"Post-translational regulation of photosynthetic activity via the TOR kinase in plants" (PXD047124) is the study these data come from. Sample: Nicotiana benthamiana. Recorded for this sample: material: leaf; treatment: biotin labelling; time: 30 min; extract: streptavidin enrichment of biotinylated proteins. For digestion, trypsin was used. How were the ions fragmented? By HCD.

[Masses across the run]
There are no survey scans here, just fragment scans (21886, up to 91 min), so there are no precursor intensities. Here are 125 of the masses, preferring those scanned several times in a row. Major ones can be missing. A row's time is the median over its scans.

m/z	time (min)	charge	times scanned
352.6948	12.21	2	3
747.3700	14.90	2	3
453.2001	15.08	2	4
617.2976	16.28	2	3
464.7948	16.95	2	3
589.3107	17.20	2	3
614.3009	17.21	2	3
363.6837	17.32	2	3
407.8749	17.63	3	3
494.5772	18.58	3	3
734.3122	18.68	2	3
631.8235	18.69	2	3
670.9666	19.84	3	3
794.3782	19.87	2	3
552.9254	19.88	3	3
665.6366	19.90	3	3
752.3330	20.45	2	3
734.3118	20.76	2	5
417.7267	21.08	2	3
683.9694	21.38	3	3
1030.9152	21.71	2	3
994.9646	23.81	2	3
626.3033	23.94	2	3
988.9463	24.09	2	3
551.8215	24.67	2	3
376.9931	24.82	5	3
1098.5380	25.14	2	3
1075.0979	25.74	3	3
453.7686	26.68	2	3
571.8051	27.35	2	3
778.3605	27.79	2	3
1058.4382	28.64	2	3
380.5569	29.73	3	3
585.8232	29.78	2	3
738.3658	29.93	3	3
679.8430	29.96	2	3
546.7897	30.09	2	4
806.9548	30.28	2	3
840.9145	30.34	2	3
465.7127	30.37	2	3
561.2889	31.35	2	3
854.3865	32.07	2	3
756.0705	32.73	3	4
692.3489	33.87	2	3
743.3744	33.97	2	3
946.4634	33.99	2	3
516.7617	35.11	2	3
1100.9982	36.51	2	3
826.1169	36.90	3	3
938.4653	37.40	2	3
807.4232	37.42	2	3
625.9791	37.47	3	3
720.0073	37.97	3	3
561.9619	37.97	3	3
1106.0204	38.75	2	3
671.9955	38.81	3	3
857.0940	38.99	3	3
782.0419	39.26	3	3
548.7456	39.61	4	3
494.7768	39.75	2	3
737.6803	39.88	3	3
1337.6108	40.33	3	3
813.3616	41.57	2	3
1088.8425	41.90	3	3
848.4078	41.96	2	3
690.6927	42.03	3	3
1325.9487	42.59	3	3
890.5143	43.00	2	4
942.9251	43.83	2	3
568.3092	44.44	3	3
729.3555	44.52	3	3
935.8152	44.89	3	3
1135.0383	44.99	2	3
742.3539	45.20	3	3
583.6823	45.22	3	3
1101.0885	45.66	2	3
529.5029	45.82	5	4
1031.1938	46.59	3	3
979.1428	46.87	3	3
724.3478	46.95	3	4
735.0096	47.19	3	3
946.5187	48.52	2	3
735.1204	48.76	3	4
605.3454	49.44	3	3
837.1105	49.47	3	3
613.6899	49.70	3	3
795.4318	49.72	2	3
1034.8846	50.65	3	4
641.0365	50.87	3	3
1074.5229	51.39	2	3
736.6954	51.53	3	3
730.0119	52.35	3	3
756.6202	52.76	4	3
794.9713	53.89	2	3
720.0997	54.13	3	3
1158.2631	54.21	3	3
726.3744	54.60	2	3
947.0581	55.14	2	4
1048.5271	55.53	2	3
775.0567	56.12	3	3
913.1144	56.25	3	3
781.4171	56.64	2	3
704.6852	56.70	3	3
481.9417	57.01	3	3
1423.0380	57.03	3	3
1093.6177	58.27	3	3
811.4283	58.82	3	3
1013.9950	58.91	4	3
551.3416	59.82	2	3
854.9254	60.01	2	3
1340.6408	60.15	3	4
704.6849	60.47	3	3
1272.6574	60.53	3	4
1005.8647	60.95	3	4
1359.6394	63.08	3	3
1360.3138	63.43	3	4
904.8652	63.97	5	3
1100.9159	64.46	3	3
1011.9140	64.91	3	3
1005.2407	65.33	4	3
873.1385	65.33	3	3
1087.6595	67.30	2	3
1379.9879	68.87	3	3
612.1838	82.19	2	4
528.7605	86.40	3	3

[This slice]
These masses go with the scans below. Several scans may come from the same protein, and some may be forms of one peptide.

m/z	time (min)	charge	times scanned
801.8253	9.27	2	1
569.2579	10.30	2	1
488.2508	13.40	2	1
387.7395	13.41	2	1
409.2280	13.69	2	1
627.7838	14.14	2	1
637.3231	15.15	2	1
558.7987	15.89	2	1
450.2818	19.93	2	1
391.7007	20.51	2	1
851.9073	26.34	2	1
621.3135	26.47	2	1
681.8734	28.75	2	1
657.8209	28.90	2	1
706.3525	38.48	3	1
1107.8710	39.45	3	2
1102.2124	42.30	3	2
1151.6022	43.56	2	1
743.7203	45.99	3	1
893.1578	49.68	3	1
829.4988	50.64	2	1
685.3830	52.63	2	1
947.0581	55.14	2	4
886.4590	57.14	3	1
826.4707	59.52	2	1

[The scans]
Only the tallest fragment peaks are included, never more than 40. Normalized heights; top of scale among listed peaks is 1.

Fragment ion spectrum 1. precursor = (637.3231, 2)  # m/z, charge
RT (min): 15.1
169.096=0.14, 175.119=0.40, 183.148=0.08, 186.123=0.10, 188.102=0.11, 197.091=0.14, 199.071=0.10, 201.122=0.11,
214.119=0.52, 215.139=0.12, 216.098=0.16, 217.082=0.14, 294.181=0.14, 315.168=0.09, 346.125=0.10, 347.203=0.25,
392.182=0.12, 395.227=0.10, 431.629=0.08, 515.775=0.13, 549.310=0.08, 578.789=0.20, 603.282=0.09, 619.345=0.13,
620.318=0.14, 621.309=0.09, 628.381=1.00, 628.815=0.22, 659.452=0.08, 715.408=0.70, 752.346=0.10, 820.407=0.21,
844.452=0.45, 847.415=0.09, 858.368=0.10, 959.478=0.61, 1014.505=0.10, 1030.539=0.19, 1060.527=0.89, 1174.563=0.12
Peptide: VNTDESPAIATR
Confidence: 99%
Fragment matches: 169.096 = int. PA; 175.119 = y1; 186.123 = a2; 188.102 = int. NT-CO; 197.091 = b2-NH3; 199.071 = int. TD-H2O; 214.119 = b2; 216.098 = int. NT; 217.082 = int. TD; 315.168 = b3; 346.125 = int. TDE; 347.203 = y3; 578.789 = y11-H2O++; 628.381 = y6; 628.815 = precursor-NH3++; 715.408 = y7; 844.452 = y8; 959.478 = y9; 1060.527 = y10; 1174.563 = y11

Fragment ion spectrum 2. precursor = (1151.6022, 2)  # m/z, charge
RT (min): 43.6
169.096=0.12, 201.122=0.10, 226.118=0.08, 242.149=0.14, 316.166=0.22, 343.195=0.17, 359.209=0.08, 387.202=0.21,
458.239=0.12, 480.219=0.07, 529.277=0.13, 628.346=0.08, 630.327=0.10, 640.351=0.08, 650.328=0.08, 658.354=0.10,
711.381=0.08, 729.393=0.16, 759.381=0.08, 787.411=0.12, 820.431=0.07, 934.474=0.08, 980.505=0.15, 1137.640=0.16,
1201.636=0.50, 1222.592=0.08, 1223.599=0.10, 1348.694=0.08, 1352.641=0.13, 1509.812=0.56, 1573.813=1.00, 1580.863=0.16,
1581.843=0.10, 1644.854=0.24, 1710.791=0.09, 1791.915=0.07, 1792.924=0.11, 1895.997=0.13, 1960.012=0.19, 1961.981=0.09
Peptide: AAVTPAFAPQFPGLNGLGISM(+15.99)AR
Confidence: 99%
Fragment matches: 169.096 = int. PA; 201.122 = int. VT; 226.118 = int. PQ; 242.149 = b3; 316.166 = int. PAF; 343.195 = b4; 387.202 = int. PAFA; 480.219 = y4; 640.351 = b7-H2O; 650.328 = y6; 658.354 = b7; 711.381 = b8-H2O; 729.393 = b8; 787.411 = y15++; 820.431 = y8; 934.474 = y9; 980.505 = y19++; 1137.640 = y12-CH4SO; 1201.636 = y12; 1348.694 = y13; 1509.812 = y15-CH4SO; 1573.813 = y15; 1644.854 = y16; 1791.915 = y17; 1792.924 = y17 isotope; 1895.997 = y19-CH4SO; 1960.012 = y19

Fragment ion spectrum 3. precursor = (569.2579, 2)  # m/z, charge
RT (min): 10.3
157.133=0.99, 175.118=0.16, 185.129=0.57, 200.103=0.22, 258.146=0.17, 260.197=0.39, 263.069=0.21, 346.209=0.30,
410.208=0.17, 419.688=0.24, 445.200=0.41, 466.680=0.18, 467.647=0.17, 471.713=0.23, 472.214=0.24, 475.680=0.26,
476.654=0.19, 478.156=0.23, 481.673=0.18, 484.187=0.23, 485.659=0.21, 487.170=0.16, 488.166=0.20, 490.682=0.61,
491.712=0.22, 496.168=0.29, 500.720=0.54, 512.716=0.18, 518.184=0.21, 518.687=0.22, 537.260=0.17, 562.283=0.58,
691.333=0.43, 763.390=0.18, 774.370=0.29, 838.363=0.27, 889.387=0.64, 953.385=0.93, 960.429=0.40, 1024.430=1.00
Peptide: IADM(+15.99)ESEAQK
Confidence: 99%
Fragment matches: 157.133 = a2; 185.129 = b2; 200.103 = int. AQ; 258.146 = y2-NH3; 263.069 = int. DM(+15.99); 346.209 = y3; 419.688 = y7++; 512.716 = y9++; 537.260 = precursor-CH4SO++; 562.283 = y5; 691.333 = y6; 838.363 = y7; 889.387 = y8-CH4SO; 953.385 = y8; 960.429 = y9-CH4SO; 1024.430 = y9

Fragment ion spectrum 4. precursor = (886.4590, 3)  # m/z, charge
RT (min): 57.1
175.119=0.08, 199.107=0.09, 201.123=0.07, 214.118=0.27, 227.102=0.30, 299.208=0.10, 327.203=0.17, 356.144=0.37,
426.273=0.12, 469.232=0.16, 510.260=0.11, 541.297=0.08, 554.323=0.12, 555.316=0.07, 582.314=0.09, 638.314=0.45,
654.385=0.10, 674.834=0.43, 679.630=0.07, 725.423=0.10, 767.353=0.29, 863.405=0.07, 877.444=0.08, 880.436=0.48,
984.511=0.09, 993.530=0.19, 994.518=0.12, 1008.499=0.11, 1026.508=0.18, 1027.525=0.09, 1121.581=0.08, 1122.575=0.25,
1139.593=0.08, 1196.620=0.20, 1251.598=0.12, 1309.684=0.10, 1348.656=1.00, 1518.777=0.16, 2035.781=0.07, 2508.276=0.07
Peptide: AAALVDLAEDGIGLPEEILEGASFEK
Confidence: 99%
Fragment matches: 199.107 = int. PE-CO; 214.118 = b3; 227.102 = int. PE; 299.208 = a4; 327.203 = b4; 356.144 = int. PEE; 426.273 = b5; 469.232 = int. LPEE; 510.260 = y4; 541.297 = b6; 582.314 = int. PEEIL; 638.314 = y6; 654.385 = b7; 674.834 = y12++; 725.423 = b8; 767.353 = y7; 863.405 = y8-NH3; 880.436 = y8; 993.530 = y9; 1008.499 = b11-H2O; 1026.508 = b11; 1121.581 = b12-H2O; 1122.575 = y10; 1139.593 = b12; 1196.620 = b13; 1251.598 = y11; 1309.684 = b14; 1348.656 = y12; 1518.777 = y14

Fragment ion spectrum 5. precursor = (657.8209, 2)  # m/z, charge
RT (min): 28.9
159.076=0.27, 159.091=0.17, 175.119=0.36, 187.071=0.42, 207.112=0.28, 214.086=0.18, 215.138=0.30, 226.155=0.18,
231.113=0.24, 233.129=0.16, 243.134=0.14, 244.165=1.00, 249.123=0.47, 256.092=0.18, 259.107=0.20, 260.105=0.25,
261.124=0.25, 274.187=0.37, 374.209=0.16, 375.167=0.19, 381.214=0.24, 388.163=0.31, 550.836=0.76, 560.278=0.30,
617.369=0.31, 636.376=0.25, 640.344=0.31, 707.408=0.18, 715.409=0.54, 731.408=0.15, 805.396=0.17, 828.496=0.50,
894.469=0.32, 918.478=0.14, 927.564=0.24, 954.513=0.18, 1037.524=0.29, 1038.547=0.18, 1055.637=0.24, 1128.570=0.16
Peptide: GESFYNPYIPK
Confidence: 99%
Fragment matches: 159.076 = a2; 187.071 = b2; 226.155 = y2-H2O; 244.165 = y2; 256.092 = b3-H2O; 374.209 = int. PYI; 375.167 = int. YNP; 617.369 = y5; 731.408 = y6; 894.469 = y7; 1128.570 = y9
Probably co-isolated: VC(+57.02)QVIGAVVDVR/2 at m/z 657.86, with 175.119 = y1; 260.105 = b2; 274.187 = y2; 388.163 = b3; 715.409 = y7; 828.496 = y8; 927.564 = y9

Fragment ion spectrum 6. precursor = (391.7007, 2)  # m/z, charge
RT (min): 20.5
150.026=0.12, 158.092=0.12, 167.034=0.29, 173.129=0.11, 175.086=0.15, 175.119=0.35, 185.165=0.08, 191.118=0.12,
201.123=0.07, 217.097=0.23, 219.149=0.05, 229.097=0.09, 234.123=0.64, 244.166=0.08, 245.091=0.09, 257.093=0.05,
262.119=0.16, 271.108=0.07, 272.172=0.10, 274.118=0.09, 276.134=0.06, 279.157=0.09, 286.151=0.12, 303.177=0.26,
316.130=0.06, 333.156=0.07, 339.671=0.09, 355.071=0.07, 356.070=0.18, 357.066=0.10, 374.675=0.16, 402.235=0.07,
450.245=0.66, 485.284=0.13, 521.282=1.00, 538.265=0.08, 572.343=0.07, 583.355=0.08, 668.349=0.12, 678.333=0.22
Peptide: NFAFGAR
Confidence: 99%
Fragment matches: 158.092 = y1-NH3; 175.119 = y1; 234.123 = a2; 245.091 = b2-NH3; 262.119 = b2; 276.134 = int. AFG; 286.151 = y3-NH3; 303.177 = y3; 316.130 = b3-NH3; 333.156 = b3; 450.245 = y4; 521.282 = y5; 668.349 = y6

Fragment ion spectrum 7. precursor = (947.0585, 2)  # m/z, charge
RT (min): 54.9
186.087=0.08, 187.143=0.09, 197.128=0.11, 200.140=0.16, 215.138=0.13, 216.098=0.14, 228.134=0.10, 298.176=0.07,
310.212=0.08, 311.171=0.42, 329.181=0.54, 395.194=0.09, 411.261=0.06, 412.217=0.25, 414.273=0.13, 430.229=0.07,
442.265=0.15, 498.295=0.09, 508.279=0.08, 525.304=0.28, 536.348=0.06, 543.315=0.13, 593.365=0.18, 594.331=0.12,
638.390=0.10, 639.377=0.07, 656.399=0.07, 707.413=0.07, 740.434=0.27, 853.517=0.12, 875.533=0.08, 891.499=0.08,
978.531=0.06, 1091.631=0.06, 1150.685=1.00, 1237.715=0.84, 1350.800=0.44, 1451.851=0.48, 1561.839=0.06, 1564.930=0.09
Peptide: ITNLTLSPSIIFGYLLK
Confidence: 99%
Fragment matches: 187.143 = a2; 197.128 = b2-H2O; 200.140 = int. NL-CO; 215.138 = b2; 216.098 = int. TN; 228.134 = int. NL; 298.176 = int. LSP; 311.171 = b3-H2O; 329.181 = b3; 411.261 = int. PSII; 414.273 = a4; 430.229 = int. TNLT; 442.265 = b4; 525.304 = b5-H2O; 536.348 = y4; 543.315 = b5; 593.365 = y5; 638.390 = b6-H2O; 639.377 = b6-NH3; 656.399 = b6; 740.434 = y6; 853.517 = y7; 1150.685 = y10; 1237.715 = y11; 1350.800 = y12; 1451.851 = y13; 1564.930 = y14

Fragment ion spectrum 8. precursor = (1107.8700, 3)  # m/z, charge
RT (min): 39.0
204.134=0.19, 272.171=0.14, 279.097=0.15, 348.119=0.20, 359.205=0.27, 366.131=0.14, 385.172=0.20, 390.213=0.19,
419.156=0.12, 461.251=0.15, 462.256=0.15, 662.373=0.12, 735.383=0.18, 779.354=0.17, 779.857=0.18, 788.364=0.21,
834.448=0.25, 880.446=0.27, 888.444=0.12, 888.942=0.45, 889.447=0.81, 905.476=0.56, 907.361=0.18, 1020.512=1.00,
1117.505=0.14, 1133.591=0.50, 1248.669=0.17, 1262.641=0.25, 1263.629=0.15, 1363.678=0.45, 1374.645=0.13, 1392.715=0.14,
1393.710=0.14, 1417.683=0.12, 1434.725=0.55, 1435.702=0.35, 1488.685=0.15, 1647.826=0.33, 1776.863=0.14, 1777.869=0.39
Peptide: SAEYM(+15.99)THAPLGSLNSVGGVATEIN(+0.98)AVNYVSPR
Confidence: 95%
Fragment matches: 272.171 = y2; 359.205 = y3; 735.383 = y6; 779.354 = b15-H2O++; 779.857 = b15-NH3++; 788.364 = b15++; 834.448 = y7; 888.444 = y8-NH3; 905.476 = y8; 907.361 = b8; 1020.512 = y9; 1117.505 = b10; 1133.591 = y10; 1262.641 = y11; 1363.678 = y12; 1374.645 = b13; 1417.683 = y13-NH3; 1434.725 = y13; 1488.685 = b14; 1647.826 = y16

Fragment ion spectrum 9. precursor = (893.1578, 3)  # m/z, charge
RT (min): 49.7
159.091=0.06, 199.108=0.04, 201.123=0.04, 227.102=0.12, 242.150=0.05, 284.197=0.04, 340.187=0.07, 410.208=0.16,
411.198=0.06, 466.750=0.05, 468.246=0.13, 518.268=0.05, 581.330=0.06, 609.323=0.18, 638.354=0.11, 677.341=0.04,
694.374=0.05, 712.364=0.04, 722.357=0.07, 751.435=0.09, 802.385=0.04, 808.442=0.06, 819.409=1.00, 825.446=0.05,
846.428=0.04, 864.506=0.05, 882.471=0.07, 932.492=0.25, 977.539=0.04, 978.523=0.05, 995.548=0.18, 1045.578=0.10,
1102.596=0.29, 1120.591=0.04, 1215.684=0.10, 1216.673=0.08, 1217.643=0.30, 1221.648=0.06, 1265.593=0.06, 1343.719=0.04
Peptide: ISTPNAQLGLPELQLGILPGFGGTQR
Confidence: 99%
Fragment matches: 199.108 = int. TP; 201.123 = b2; 227.102 = int. PE; 242.150 = int. QL; 284.197 = int. LGL; 340.187 = int. LPE; 410.208 = y8++; 411.198 = int. PNAQ; 466.750 = y9++; 468.246 = int. PELQ; 518.268 = y5; 581.330 = int. PELQL; 638.354 = int. PELQLG; 712.364 = b7; 722.357 = y7; 802.385 = y8-NH3; 819.409 = y8; 825.446 = b8; 882.471 = b9; 932.492 = y9; 977.539 = b10-H2O; 978.523 = b10-NH3; 995.548 = b10; 1045.578 = y10; 1102.596 = y11; 1215.684 = y12; 1221.648 = b12

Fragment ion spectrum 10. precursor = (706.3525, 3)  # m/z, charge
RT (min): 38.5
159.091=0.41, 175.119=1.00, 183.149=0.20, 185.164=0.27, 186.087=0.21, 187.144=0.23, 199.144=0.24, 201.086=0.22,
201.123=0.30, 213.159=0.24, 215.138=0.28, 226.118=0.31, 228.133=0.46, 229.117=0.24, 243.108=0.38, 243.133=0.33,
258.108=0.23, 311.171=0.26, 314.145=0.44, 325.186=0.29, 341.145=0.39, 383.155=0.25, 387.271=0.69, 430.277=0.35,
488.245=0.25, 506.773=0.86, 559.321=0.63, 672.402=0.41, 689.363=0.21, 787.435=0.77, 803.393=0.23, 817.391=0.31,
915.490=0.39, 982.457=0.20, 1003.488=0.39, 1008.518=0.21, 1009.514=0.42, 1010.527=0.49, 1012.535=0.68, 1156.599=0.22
Peptide: AGNAIEELYGSPQDIEGVVR
Confidence: 99%
Fragment matches: 175.119 = y1; 186.087 = int. NA; 199.144 = int. VV; 201.123 = int. DI-CO; 215.138 = int. IE-CO; 226.118 = int. PQ; 229.117 = int. DI; 243.108 = b3; 243.133 = int. IE; 314.145 = b4; 341.145 = int. PQD; 430.277 = y4; 506.773 = y9++; 559.321 = y5; 672.402 = y6; 787.435 = y7; 915.490 = y8; 1012.535 = y9; 1156.599 = y11

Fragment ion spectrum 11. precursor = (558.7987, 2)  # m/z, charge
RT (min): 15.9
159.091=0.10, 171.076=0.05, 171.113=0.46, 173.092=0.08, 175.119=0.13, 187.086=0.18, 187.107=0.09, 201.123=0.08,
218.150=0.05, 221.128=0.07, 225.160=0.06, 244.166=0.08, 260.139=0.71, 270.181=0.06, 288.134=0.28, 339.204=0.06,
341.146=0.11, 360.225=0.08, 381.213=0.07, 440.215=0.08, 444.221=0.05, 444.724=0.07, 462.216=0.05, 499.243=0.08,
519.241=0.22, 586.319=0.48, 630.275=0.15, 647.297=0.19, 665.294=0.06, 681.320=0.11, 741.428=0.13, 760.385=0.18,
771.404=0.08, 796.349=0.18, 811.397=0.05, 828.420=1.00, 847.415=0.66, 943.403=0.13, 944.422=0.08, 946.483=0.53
Peptide: AVVSLQGGEEK
Confidence: 99%
Fragment matches: 171.113 = b2; 270.181 = b3; 339.204 = b4-H2O; 462.216 = y4; 519.241 = y5; 630.275 = y6-NH3; 647.297 = y6; 760.385 = y7; 847.415 = y8; 946.483 = y9
Probably co-isolated: TWGGQPENVK/2 at m/z 558.28, with 288.134 = b2; 360.225 = y3; 586.319 = y5; 771.404 = y7; 828.420 = y8

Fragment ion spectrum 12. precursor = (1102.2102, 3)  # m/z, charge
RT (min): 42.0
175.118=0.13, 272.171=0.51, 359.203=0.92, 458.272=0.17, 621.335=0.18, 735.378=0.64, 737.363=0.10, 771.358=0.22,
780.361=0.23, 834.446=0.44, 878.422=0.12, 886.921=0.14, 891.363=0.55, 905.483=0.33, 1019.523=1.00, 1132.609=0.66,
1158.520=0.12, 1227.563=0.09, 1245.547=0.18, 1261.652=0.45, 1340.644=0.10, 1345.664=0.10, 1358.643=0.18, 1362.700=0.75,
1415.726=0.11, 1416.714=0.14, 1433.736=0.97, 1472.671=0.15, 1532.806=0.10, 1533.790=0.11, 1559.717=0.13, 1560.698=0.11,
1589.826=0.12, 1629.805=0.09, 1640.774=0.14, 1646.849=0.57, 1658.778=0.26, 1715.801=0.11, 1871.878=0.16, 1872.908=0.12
Relative to scan 8, this peptide measures about 16.98 Da lighter. The peaks in common include that scan's y2, y3, y6, y7 and y8.
Peptide: SAEYMTHAPLGSLNSVGGVATEINAVNYVSPR
Confidence: 99%
Fragment matches: 175.118 = y1; 272.171 = y2; 359.203 = y3; 458.272 = y4; 621.335 = y5; 735.378 = y6; 771.358 = b15-H2O++; 780.361 = b15++; 834.446 = y7; 886.921 = b18++; 891.363 = b8; 905.483 = y8; 1019.523 = y9; 1132.609 = y10; 1158.520 = b11; 1245.547 = b12; 1261.652 = y11; 1345.664 = y12-NH3; 1358.643 = b13; 1362.700 = y12; 1415.726 = y13-H2O; 1416.714 = y13-NH3; 1433.736 = y13; 1472.671 = b14; 1532.806 = y14; 1559.717 = b15; 1589.826 = y15; 1640.774 = b16-H2O; 1646.849 = y16; 1658.778 = b16; 1715.801 = b17; 1871.878 = b19

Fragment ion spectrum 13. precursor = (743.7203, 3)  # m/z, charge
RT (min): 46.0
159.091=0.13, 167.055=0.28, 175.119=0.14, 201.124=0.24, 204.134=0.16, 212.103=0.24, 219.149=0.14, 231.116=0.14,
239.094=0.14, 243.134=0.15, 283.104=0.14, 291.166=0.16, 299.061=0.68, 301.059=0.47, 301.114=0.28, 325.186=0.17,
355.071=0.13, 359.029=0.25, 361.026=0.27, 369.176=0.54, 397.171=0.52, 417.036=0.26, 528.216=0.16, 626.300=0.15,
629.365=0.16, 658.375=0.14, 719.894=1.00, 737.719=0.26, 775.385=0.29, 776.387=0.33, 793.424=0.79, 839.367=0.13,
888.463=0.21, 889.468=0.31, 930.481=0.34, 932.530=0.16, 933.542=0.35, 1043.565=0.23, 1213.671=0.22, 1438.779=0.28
Peptide: QGDIMVFPQGLLHFQINSGK
Confidence: 90%
Fragment matches: 204.134 = y2; 231.116 = int. MV; 283.104 = b3-H2O; 291.166 = y3; 301.114 = b3; 397.171 = b4-NH3; 528.216 = b5-NH3; 626.300 = b6-H2O; 719.894 = y13++; 737.719 = precursor-H2O+++; 776.387 = y7-NH3; 793.424 = y7; 930.481 = y8; 1043.565 = y9; 1213.671 = y11; 1438.779 = y13

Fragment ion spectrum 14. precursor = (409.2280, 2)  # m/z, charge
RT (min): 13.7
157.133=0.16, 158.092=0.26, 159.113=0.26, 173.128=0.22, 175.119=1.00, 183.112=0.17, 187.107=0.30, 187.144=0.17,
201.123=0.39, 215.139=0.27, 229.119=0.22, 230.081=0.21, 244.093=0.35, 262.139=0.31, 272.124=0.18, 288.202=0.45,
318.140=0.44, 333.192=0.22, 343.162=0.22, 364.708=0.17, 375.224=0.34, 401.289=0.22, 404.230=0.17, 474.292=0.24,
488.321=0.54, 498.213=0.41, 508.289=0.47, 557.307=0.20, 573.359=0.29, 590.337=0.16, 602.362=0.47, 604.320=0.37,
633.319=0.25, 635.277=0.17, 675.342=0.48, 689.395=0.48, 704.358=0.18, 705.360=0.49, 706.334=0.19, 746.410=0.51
Peptide: AGSNSILR
Confidence: 99%
Fragment matches: 158.092 = y1-NH3; 175.119 = y1; 288.202 = y2; 364.708 = y7-H2O++; 401.289 = y3; 488.321 = y4; 602.362 = y5; 689.395 = y6; 746.410 = y7

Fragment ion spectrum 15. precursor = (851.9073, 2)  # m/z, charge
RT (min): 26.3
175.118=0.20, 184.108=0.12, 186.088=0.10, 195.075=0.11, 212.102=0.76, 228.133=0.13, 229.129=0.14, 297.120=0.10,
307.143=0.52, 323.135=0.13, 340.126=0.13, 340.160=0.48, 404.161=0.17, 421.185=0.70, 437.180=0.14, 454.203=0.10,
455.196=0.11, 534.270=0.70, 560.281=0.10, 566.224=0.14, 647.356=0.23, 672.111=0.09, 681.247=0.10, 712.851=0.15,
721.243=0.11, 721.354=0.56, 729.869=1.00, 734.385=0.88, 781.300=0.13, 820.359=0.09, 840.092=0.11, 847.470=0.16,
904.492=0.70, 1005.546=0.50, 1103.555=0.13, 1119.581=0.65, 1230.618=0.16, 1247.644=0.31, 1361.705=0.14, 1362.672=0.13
Peptide: EDPNQNTGISILNC(+57.02)K
Confidence: 99%
Fragment matches: 184.108 = int. PN-CO; 212.102 = int. PN; 228.133 = int. LN; 307.143 = y2; 340.160 = int. PNQ; 404.161 = y3-NH3; 421.185 = y3; 454.203 = int. PNQN; 534.270 = y4; 566.224 = b5-H2O; 647.356 = y5; 681.247 = b6-NH3; 721.354 = y13-NH3++; 729.869 = y13++; 734.385 = y6; 847.470 = y7; 904.492 = y8; 1005.546 = y9; 1119.581 = y10; 1230.618 = y11-NH3; 1247.644 = y11

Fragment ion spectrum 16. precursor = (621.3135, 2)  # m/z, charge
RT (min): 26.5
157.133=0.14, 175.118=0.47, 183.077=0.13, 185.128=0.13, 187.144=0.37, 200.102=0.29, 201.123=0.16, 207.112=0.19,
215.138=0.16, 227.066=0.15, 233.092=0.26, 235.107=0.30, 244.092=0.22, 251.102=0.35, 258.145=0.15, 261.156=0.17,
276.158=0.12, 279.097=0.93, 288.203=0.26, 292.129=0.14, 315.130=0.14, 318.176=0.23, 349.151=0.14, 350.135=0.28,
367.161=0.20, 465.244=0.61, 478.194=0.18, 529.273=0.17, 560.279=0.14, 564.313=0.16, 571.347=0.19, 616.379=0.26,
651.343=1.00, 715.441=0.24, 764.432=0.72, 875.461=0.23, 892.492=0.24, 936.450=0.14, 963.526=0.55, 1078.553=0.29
Peptide: YDAQISVFGNK
Confidence: 99%
Fragment matches: 200.102 = int. AQ; 201.123 = int. IS; 251.102 = a2; 261.156 = y2; 279.097 = b2; 315.130 = int. DAQ; 318.176 = y3; 350.135 = b3; 465.244 = y4; 478.194 = b4; 564.313 = y5; 651.343 = y6; 764.432 = y7; 875.461 = y8-NH3; 892.492 = y8; 963.526 = y9; 1078.553 = y10

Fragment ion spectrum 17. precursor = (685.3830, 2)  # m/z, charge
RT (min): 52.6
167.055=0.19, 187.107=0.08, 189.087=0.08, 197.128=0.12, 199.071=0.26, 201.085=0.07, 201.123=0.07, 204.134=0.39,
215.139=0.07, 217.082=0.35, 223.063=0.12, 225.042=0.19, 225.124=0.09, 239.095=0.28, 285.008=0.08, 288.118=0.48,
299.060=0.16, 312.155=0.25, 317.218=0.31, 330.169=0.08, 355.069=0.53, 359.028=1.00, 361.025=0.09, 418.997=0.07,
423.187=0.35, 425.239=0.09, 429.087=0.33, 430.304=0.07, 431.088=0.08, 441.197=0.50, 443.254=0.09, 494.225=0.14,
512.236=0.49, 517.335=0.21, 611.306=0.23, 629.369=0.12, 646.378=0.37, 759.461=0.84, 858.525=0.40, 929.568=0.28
Peptide: (-17.03)-QLSEAVLESIIGK
Confidence: 99%
Fragment matches: 187.107 = y2-NH3; 189.087 = int. SE-CO; 197.128 = a2; 199.071 = int. SE-H2O; 201.085 = int. EA; 201.123 = int. LS; 204.134 = y2; 217.082 = int. SE; 225.124 = b2; 288.118 = int. SEA; 312.155 = b3; 317.218 = y3; 330.169 = int. LSE; 423.187 = b4-H2O; 430.304 = y4; 441.197 = b4; 494.225 = b5-H2O; 512.236 = b5; 517.335 = y5; 611.306 = b6; 646.378 = y6; 759.461 = y7; 858.525 = y8; 929.568 = y9

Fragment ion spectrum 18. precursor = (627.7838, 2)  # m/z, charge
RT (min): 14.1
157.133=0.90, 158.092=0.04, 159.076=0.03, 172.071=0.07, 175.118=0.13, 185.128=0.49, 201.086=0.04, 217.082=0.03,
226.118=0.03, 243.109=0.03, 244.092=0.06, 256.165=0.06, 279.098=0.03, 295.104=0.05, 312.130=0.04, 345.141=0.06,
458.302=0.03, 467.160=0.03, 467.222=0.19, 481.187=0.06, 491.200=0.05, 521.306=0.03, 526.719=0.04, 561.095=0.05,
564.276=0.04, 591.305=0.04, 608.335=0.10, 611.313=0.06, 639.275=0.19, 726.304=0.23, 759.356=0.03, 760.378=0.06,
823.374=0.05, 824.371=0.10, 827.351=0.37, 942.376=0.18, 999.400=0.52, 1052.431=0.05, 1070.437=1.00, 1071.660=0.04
Peptide: AIAGDTSGDYER
Confidence: 99%
Fragment matches: 157.133 = a2; 158.092 = y1-NH3; 175.118 = y1; 185.128 = b2; 217.082 = int. DT; 244.092 = int. AGD; 256.165 = b3; 279.098 = int. DY; 345.141 = int. AGDT; 467.222 = y3; 491.200 = y9-H2O++; 526.719 = y10-H2O++; 639.275 = y5; 726.304 = y6; 827.351 = y7; 942.376 = y8; 999.400 = y9; 1052.431 = y10-H2O; 1070.437 = y10

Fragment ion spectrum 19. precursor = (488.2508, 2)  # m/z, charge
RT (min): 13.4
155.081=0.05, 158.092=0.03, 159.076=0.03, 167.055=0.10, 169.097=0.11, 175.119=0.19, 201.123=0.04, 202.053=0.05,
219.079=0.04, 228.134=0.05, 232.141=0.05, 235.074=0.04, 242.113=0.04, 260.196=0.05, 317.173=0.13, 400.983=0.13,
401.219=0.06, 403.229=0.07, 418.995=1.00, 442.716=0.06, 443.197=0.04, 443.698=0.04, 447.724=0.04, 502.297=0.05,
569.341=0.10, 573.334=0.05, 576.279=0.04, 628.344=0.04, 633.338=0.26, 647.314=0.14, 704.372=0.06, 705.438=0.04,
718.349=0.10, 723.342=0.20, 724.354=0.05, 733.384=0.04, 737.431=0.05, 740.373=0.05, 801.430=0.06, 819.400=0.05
Peptide: SSPAPTM(+15.99)LR
Confidence: 98%
Fragment matches: 158.092 = y1-NH3; 175.119 = y1; 317.173 = y5++; 401.219 = y7++; 569.341 = y5-CH4SO; 633.338 = y5; 704.372 = y6; 737.431 = y7-CH4SO; 801.430 = y7

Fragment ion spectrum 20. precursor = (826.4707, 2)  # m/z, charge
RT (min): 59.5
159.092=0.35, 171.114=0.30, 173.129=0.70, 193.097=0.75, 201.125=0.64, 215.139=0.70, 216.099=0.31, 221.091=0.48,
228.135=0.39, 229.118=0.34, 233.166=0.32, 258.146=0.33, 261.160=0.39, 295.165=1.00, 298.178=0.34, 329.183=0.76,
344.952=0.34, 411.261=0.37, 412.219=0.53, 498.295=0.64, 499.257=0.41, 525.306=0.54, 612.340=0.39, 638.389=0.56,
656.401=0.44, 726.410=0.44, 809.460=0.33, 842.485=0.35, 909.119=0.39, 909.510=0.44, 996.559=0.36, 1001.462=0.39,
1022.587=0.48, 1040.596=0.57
Relative to scan 7, the neutral mass is about 241.18 Da lighter. Shared peaks include scan 7's b2, b3 and b6. Moved by the same mass: scan 7's y4 to 295.165 (y2 here), y6 to 499.257 (y4 here), y7 to 612.340 (y5 here), y10 to 909.510 (y8 here).
Peptide: ITNLTLSPSIIFGYL
Confidence: 99%
Fragment matches: 173.129 = int. LS-CO; 193.097 = int. GY-CO; 201.125 = int. LS; 215.139 = b2; 216.099 = int. TN; 221.091 = int. GY; 228.135 = int. NL; 233.166 = int. IF-CO; 261.160 = int. IF; 295.165 = y2; 298.178 = int. LSP; 329.183 = b3; 411.261 = int. PSII; 499.257 = y4; 525.306 = b5-H2O; 612.340 = y5; 638.389 = b6-H2O; 656.401 = b6; 726.410 = b7-NH3; 909.510 = y8; 1022.587 = b10-H2O; 1040.596 = b10

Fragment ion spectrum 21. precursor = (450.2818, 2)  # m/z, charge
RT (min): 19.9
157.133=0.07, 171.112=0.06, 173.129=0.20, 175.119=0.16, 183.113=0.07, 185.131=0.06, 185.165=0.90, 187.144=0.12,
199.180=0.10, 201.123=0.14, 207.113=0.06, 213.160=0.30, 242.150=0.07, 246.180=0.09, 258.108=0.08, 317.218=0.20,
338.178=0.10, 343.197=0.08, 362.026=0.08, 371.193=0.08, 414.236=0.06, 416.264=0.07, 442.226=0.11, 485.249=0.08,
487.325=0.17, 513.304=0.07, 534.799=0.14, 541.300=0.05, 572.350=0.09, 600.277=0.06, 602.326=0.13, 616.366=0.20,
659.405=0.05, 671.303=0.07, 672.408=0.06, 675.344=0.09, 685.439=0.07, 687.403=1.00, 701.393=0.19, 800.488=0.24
Peptide: VLAEGIAVK
Confidence: 99%
Fragment matches: 171.112 = int. GI; 185.165 = a2; 213.160 = b2; 242.150 = int. GIA; 246.180 = y2; 258.108 = int. AEG; 317.218 = y3; 371.193 = int. LAEG; 487.325 = y5; 616.366 = y6; 687.403 = y7; 800.488 = y8

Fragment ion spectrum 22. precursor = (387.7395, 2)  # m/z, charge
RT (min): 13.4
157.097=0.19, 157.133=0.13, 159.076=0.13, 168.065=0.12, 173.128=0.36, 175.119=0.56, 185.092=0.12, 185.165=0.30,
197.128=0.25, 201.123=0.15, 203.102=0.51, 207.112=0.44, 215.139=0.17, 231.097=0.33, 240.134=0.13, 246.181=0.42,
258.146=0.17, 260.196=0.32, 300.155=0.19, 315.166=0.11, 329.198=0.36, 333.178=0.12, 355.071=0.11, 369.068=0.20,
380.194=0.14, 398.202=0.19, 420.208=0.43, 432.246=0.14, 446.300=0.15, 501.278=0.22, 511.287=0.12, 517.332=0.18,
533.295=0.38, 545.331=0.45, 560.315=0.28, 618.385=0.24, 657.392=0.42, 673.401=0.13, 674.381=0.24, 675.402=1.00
Peptide: VGTASVIK
Confidence: 99%
Fragment matches: 157.097 = b2; 215.139 = y4-NH3++; 240.134 = b3-H2O; 258.146 = b3; 260.196 = y2; 329.198 = y7-H2O++; 398.202 = b5-H2O; 446.300 = y4; 517.332 = y5; 618.385 = y6; 657.392 = y7-H2O; 675.402 = y7

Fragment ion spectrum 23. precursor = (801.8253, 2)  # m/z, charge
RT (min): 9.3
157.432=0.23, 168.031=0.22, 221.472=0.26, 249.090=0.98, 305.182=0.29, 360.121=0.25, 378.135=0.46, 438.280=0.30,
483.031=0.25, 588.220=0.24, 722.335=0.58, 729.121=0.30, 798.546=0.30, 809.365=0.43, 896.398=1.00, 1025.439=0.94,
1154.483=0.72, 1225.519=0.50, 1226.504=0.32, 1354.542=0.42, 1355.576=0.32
Peptide: M(+15.99)TEAEESSSGSGEASK
Confidence: 99%
Fragment matches: 249.090 = b2; 305.182 = y3; 360.121 = b3-H2O; 378.135 = b3; 722.335 = y8; 809.365 = y9; 896.398 = y10; 1025.439 = y11; 1154.483 = y12; 1225.519 = y13

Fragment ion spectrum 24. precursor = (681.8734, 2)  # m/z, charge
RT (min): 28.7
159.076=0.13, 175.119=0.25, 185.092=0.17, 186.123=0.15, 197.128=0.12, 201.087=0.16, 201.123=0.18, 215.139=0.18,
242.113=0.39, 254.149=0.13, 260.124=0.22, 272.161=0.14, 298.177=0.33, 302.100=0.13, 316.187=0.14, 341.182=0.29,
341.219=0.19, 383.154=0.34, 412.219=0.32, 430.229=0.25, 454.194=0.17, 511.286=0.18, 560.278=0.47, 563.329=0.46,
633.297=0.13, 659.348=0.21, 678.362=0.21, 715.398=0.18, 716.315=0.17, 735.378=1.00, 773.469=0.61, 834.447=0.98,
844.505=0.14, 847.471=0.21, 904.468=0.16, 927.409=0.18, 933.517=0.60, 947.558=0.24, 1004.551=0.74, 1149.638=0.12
Peptide: SATVAVVGN(+0.98)GFIAR
Confidence: 99%
Fragment matches: 159.076 = b2; 175.119 = y1; 201.123 = int. TV; 242.113 = b3-H2O; 254.149 = int. ATV-H2O; 260.124 = b3; 272.161 = int. ATV; 341.182 = b4-H2O; 412.219 = b5-H2O; 430.229 = b5; 511.286 = b6-H2O; 563.329 = y5; 678.362 = y6; 735.378 = y7; 834.447 = y8; 933.517 = y9; 1004.551 = y10

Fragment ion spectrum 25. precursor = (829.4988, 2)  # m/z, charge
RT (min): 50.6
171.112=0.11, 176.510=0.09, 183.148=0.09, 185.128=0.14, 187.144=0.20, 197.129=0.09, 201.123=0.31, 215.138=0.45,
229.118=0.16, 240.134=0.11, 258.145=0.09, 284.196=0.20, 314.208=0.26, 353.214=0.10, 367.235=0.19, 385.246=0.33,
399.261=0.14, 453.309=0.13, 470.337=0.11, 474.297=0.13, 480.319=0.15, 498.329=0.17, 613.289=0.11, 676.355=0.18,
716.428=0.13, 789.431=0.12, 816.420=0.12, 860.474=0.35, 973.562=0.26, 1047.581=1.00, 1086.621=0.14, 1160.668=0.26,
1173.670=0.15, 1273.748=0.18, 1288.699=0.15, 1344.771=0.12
Peptide: TLVAILPAYLNALTGK
Confidence: 90%
Fragment matches: 171.112 = int. VA; 185.128 = int. AI; 187.144 = a2; 197.129 = b2-H2O; 215.138 = b2; 284.196 = int. LVA; 314.208 = b3; 367.235 = b4-H2O; 385.246 = b4; 480.319 = b5-H2O; 498.329 = b5; 716.428 = y7; 1047.581 = y10; 1160.668 = y11; 1273.748 = y12; 1344.771 = y13
Probably co-isolated: VGTLDSLLALSDDLVK/2 at m/z 829.97, with 258.145 = b3; 789.431 = y7; 860.474 = y8; 1173.670 = y11; 1288.699 = y12

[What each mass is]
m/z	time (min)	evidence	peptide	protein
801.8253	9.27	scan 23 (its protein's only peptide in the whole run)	M(+15.99)TEAEESSSGSGEASK	Ubiquitin carboxyl-terminal hydrolase (A0A1U7WPX5) (rests on one peptide)
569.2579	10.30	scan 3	IADM(+15.99)ESEAQK	alpha-glucan, water dikinase (A0A1U7W5M0)
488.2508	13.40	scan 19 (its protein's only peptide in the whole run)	SSPAPTM(+15.99)LR	1-acylglycerol-3-phosphate O-acyltransferase (A0A1U7VXG0) (rests on one peptide)
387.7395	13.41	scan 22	VGTASVIK	Pyruvate kinase, cytosolic isozyme (Q42954)
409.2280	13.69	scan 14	AGSNSILR	alpha-glucan, water dikinase (A0A1U7W5M0)
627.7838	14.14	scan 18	AIAGDTSGDYER	Annexin (A0A1U7XN46)
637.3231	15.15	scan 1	VNTDESPAIATR	a variant or close relative of Thioredoxin (A0A1U7XIN0)
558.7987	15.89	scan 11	AVVSLQGGEEK	arginine--tRNA ligase (A0A1U7WQ67)
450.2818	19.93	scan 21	VLAEGIAVK	Glyoxysomal fatty acid beta-oxidation multifunctional protein MFP-a (A0A1U7VWJ8)
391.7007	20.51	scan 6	NFAFGAR	E1 ubiquitin-activating enzyme (A0A1U7Z1K3)
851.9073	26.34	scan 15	EDPNQNTGISILNC(+57.02)K	Pectinesterase (A0A1S3Z2T8)
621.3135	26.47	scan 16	YDAQISVFGNK	E1 ubiquitin-activating enzyme (A0A1U7Z1K3)
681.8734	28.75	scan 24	SATVAVVGN(+0.98)GFIAR	Pectinesterase (A0A1S3Z2T8)
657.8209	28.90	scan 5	GESFYNPYIPK	arginine--tRNA ligase (A0A1U7WQ67)
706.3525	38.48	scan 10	AGNAIEELYGSPQDIEGVVR	alpha-glucan, water dikinase (A0A1U7W5M0)
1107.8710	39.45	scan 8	SAEYM(+15.99)THAPLGSLNSVGGVATEIN(+0.98)AVNYVSPR	psbC
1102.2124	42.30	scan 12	SAEYMTHAPLGSLNSVGGVATEINAVNYVSPR	psbC
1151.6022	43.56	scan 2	AAVTPAFAPQFPGLNGLGISM(+15.99)AR	Germin-like protein (A0A1U7WYB1)
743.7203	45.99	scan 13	QGDIMVFPQGLLHFQINSGK	Germin-like protein (A0A1U7WYB1)
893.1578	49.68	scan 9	ISTPNAQLGLPELQLGILPGFGGTQR	Glyoxysomal fatty acid beta-oxidation multifunctional protein MFP-a (A0A1U7VWJ8)
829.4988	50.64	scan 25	TLVAILPAYLNALTGK	Protein translocase subunit SecA (A0A1S4D963)
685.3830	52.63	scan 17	(-17.03)-QLSEAVLESIIGK	CHI
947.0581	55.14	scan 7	ITNLTLSPSIIFGYLLK	psbC
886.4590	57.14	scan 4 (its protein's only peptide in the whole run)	AAALVDLAEDGIGLPEEILEGASFEK	TPC1A (or a close relative) (rests on one peptide)
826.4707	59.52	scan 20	ITNLTLSPSIIFGYL	psbC

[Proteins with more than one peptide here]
- Scans 2 and 13: 2 peptides of Germin-like protein (LOC104233238, A0A1U7WYB1, Nicotiana sylvestris). These scans cover residues 67-89 and 136-155 of its 210 residues.
- Scans 3, 10 and 14: 3 peptides of alpha-glucan, water dikinase (LOC104225269, A0A1U7W5M0, Nicotiana sylvestris). These scans cover residues 164-171, 598-607 and 1464-1483 of its 1496 residues.
- Scans 5 and 11: 2 peptides of arginine--tRNA ligase (LOC104226177, A0A1U7WQ67, Nicotiana sylvestris). These scans cover residues 290-300 and 331-341 of its 649 residues.
- Scans 6 and 16: 2 peptides of E1 ubiquitin-activating enzyme (LOC104249942, A0A1U7Z1K3, Nicotiana sylvestris). These scans cover residues 411-417 and 475-485 of its 1080 residues.
- Scans 7, 8, 12 and 20: 3 peptides of Photosystem II CP43 reaction center protein (psbC, Q3C1I3, Nicotiana sylvestris). These scans cover residues 187-203 and 380-411 of its 461 residues.
- Scans 9 and 21: 2 peptides of Glyoxysomal fatty acid beta-oxidation multifunctional protein MFP-a (LOC104220198, A0A1U7VWJ8, Nicotiana sylvestris). These scans cover residues 128-153 and 642-650 of its 725 residues.
- Scans 15 and 24: 2 peptides of Pectinesterase (LOC107782372, A0A1S3Z2T8, Nicotiana tabacum). These scans cover residues 324-337 and 429-443 of its 563 residues.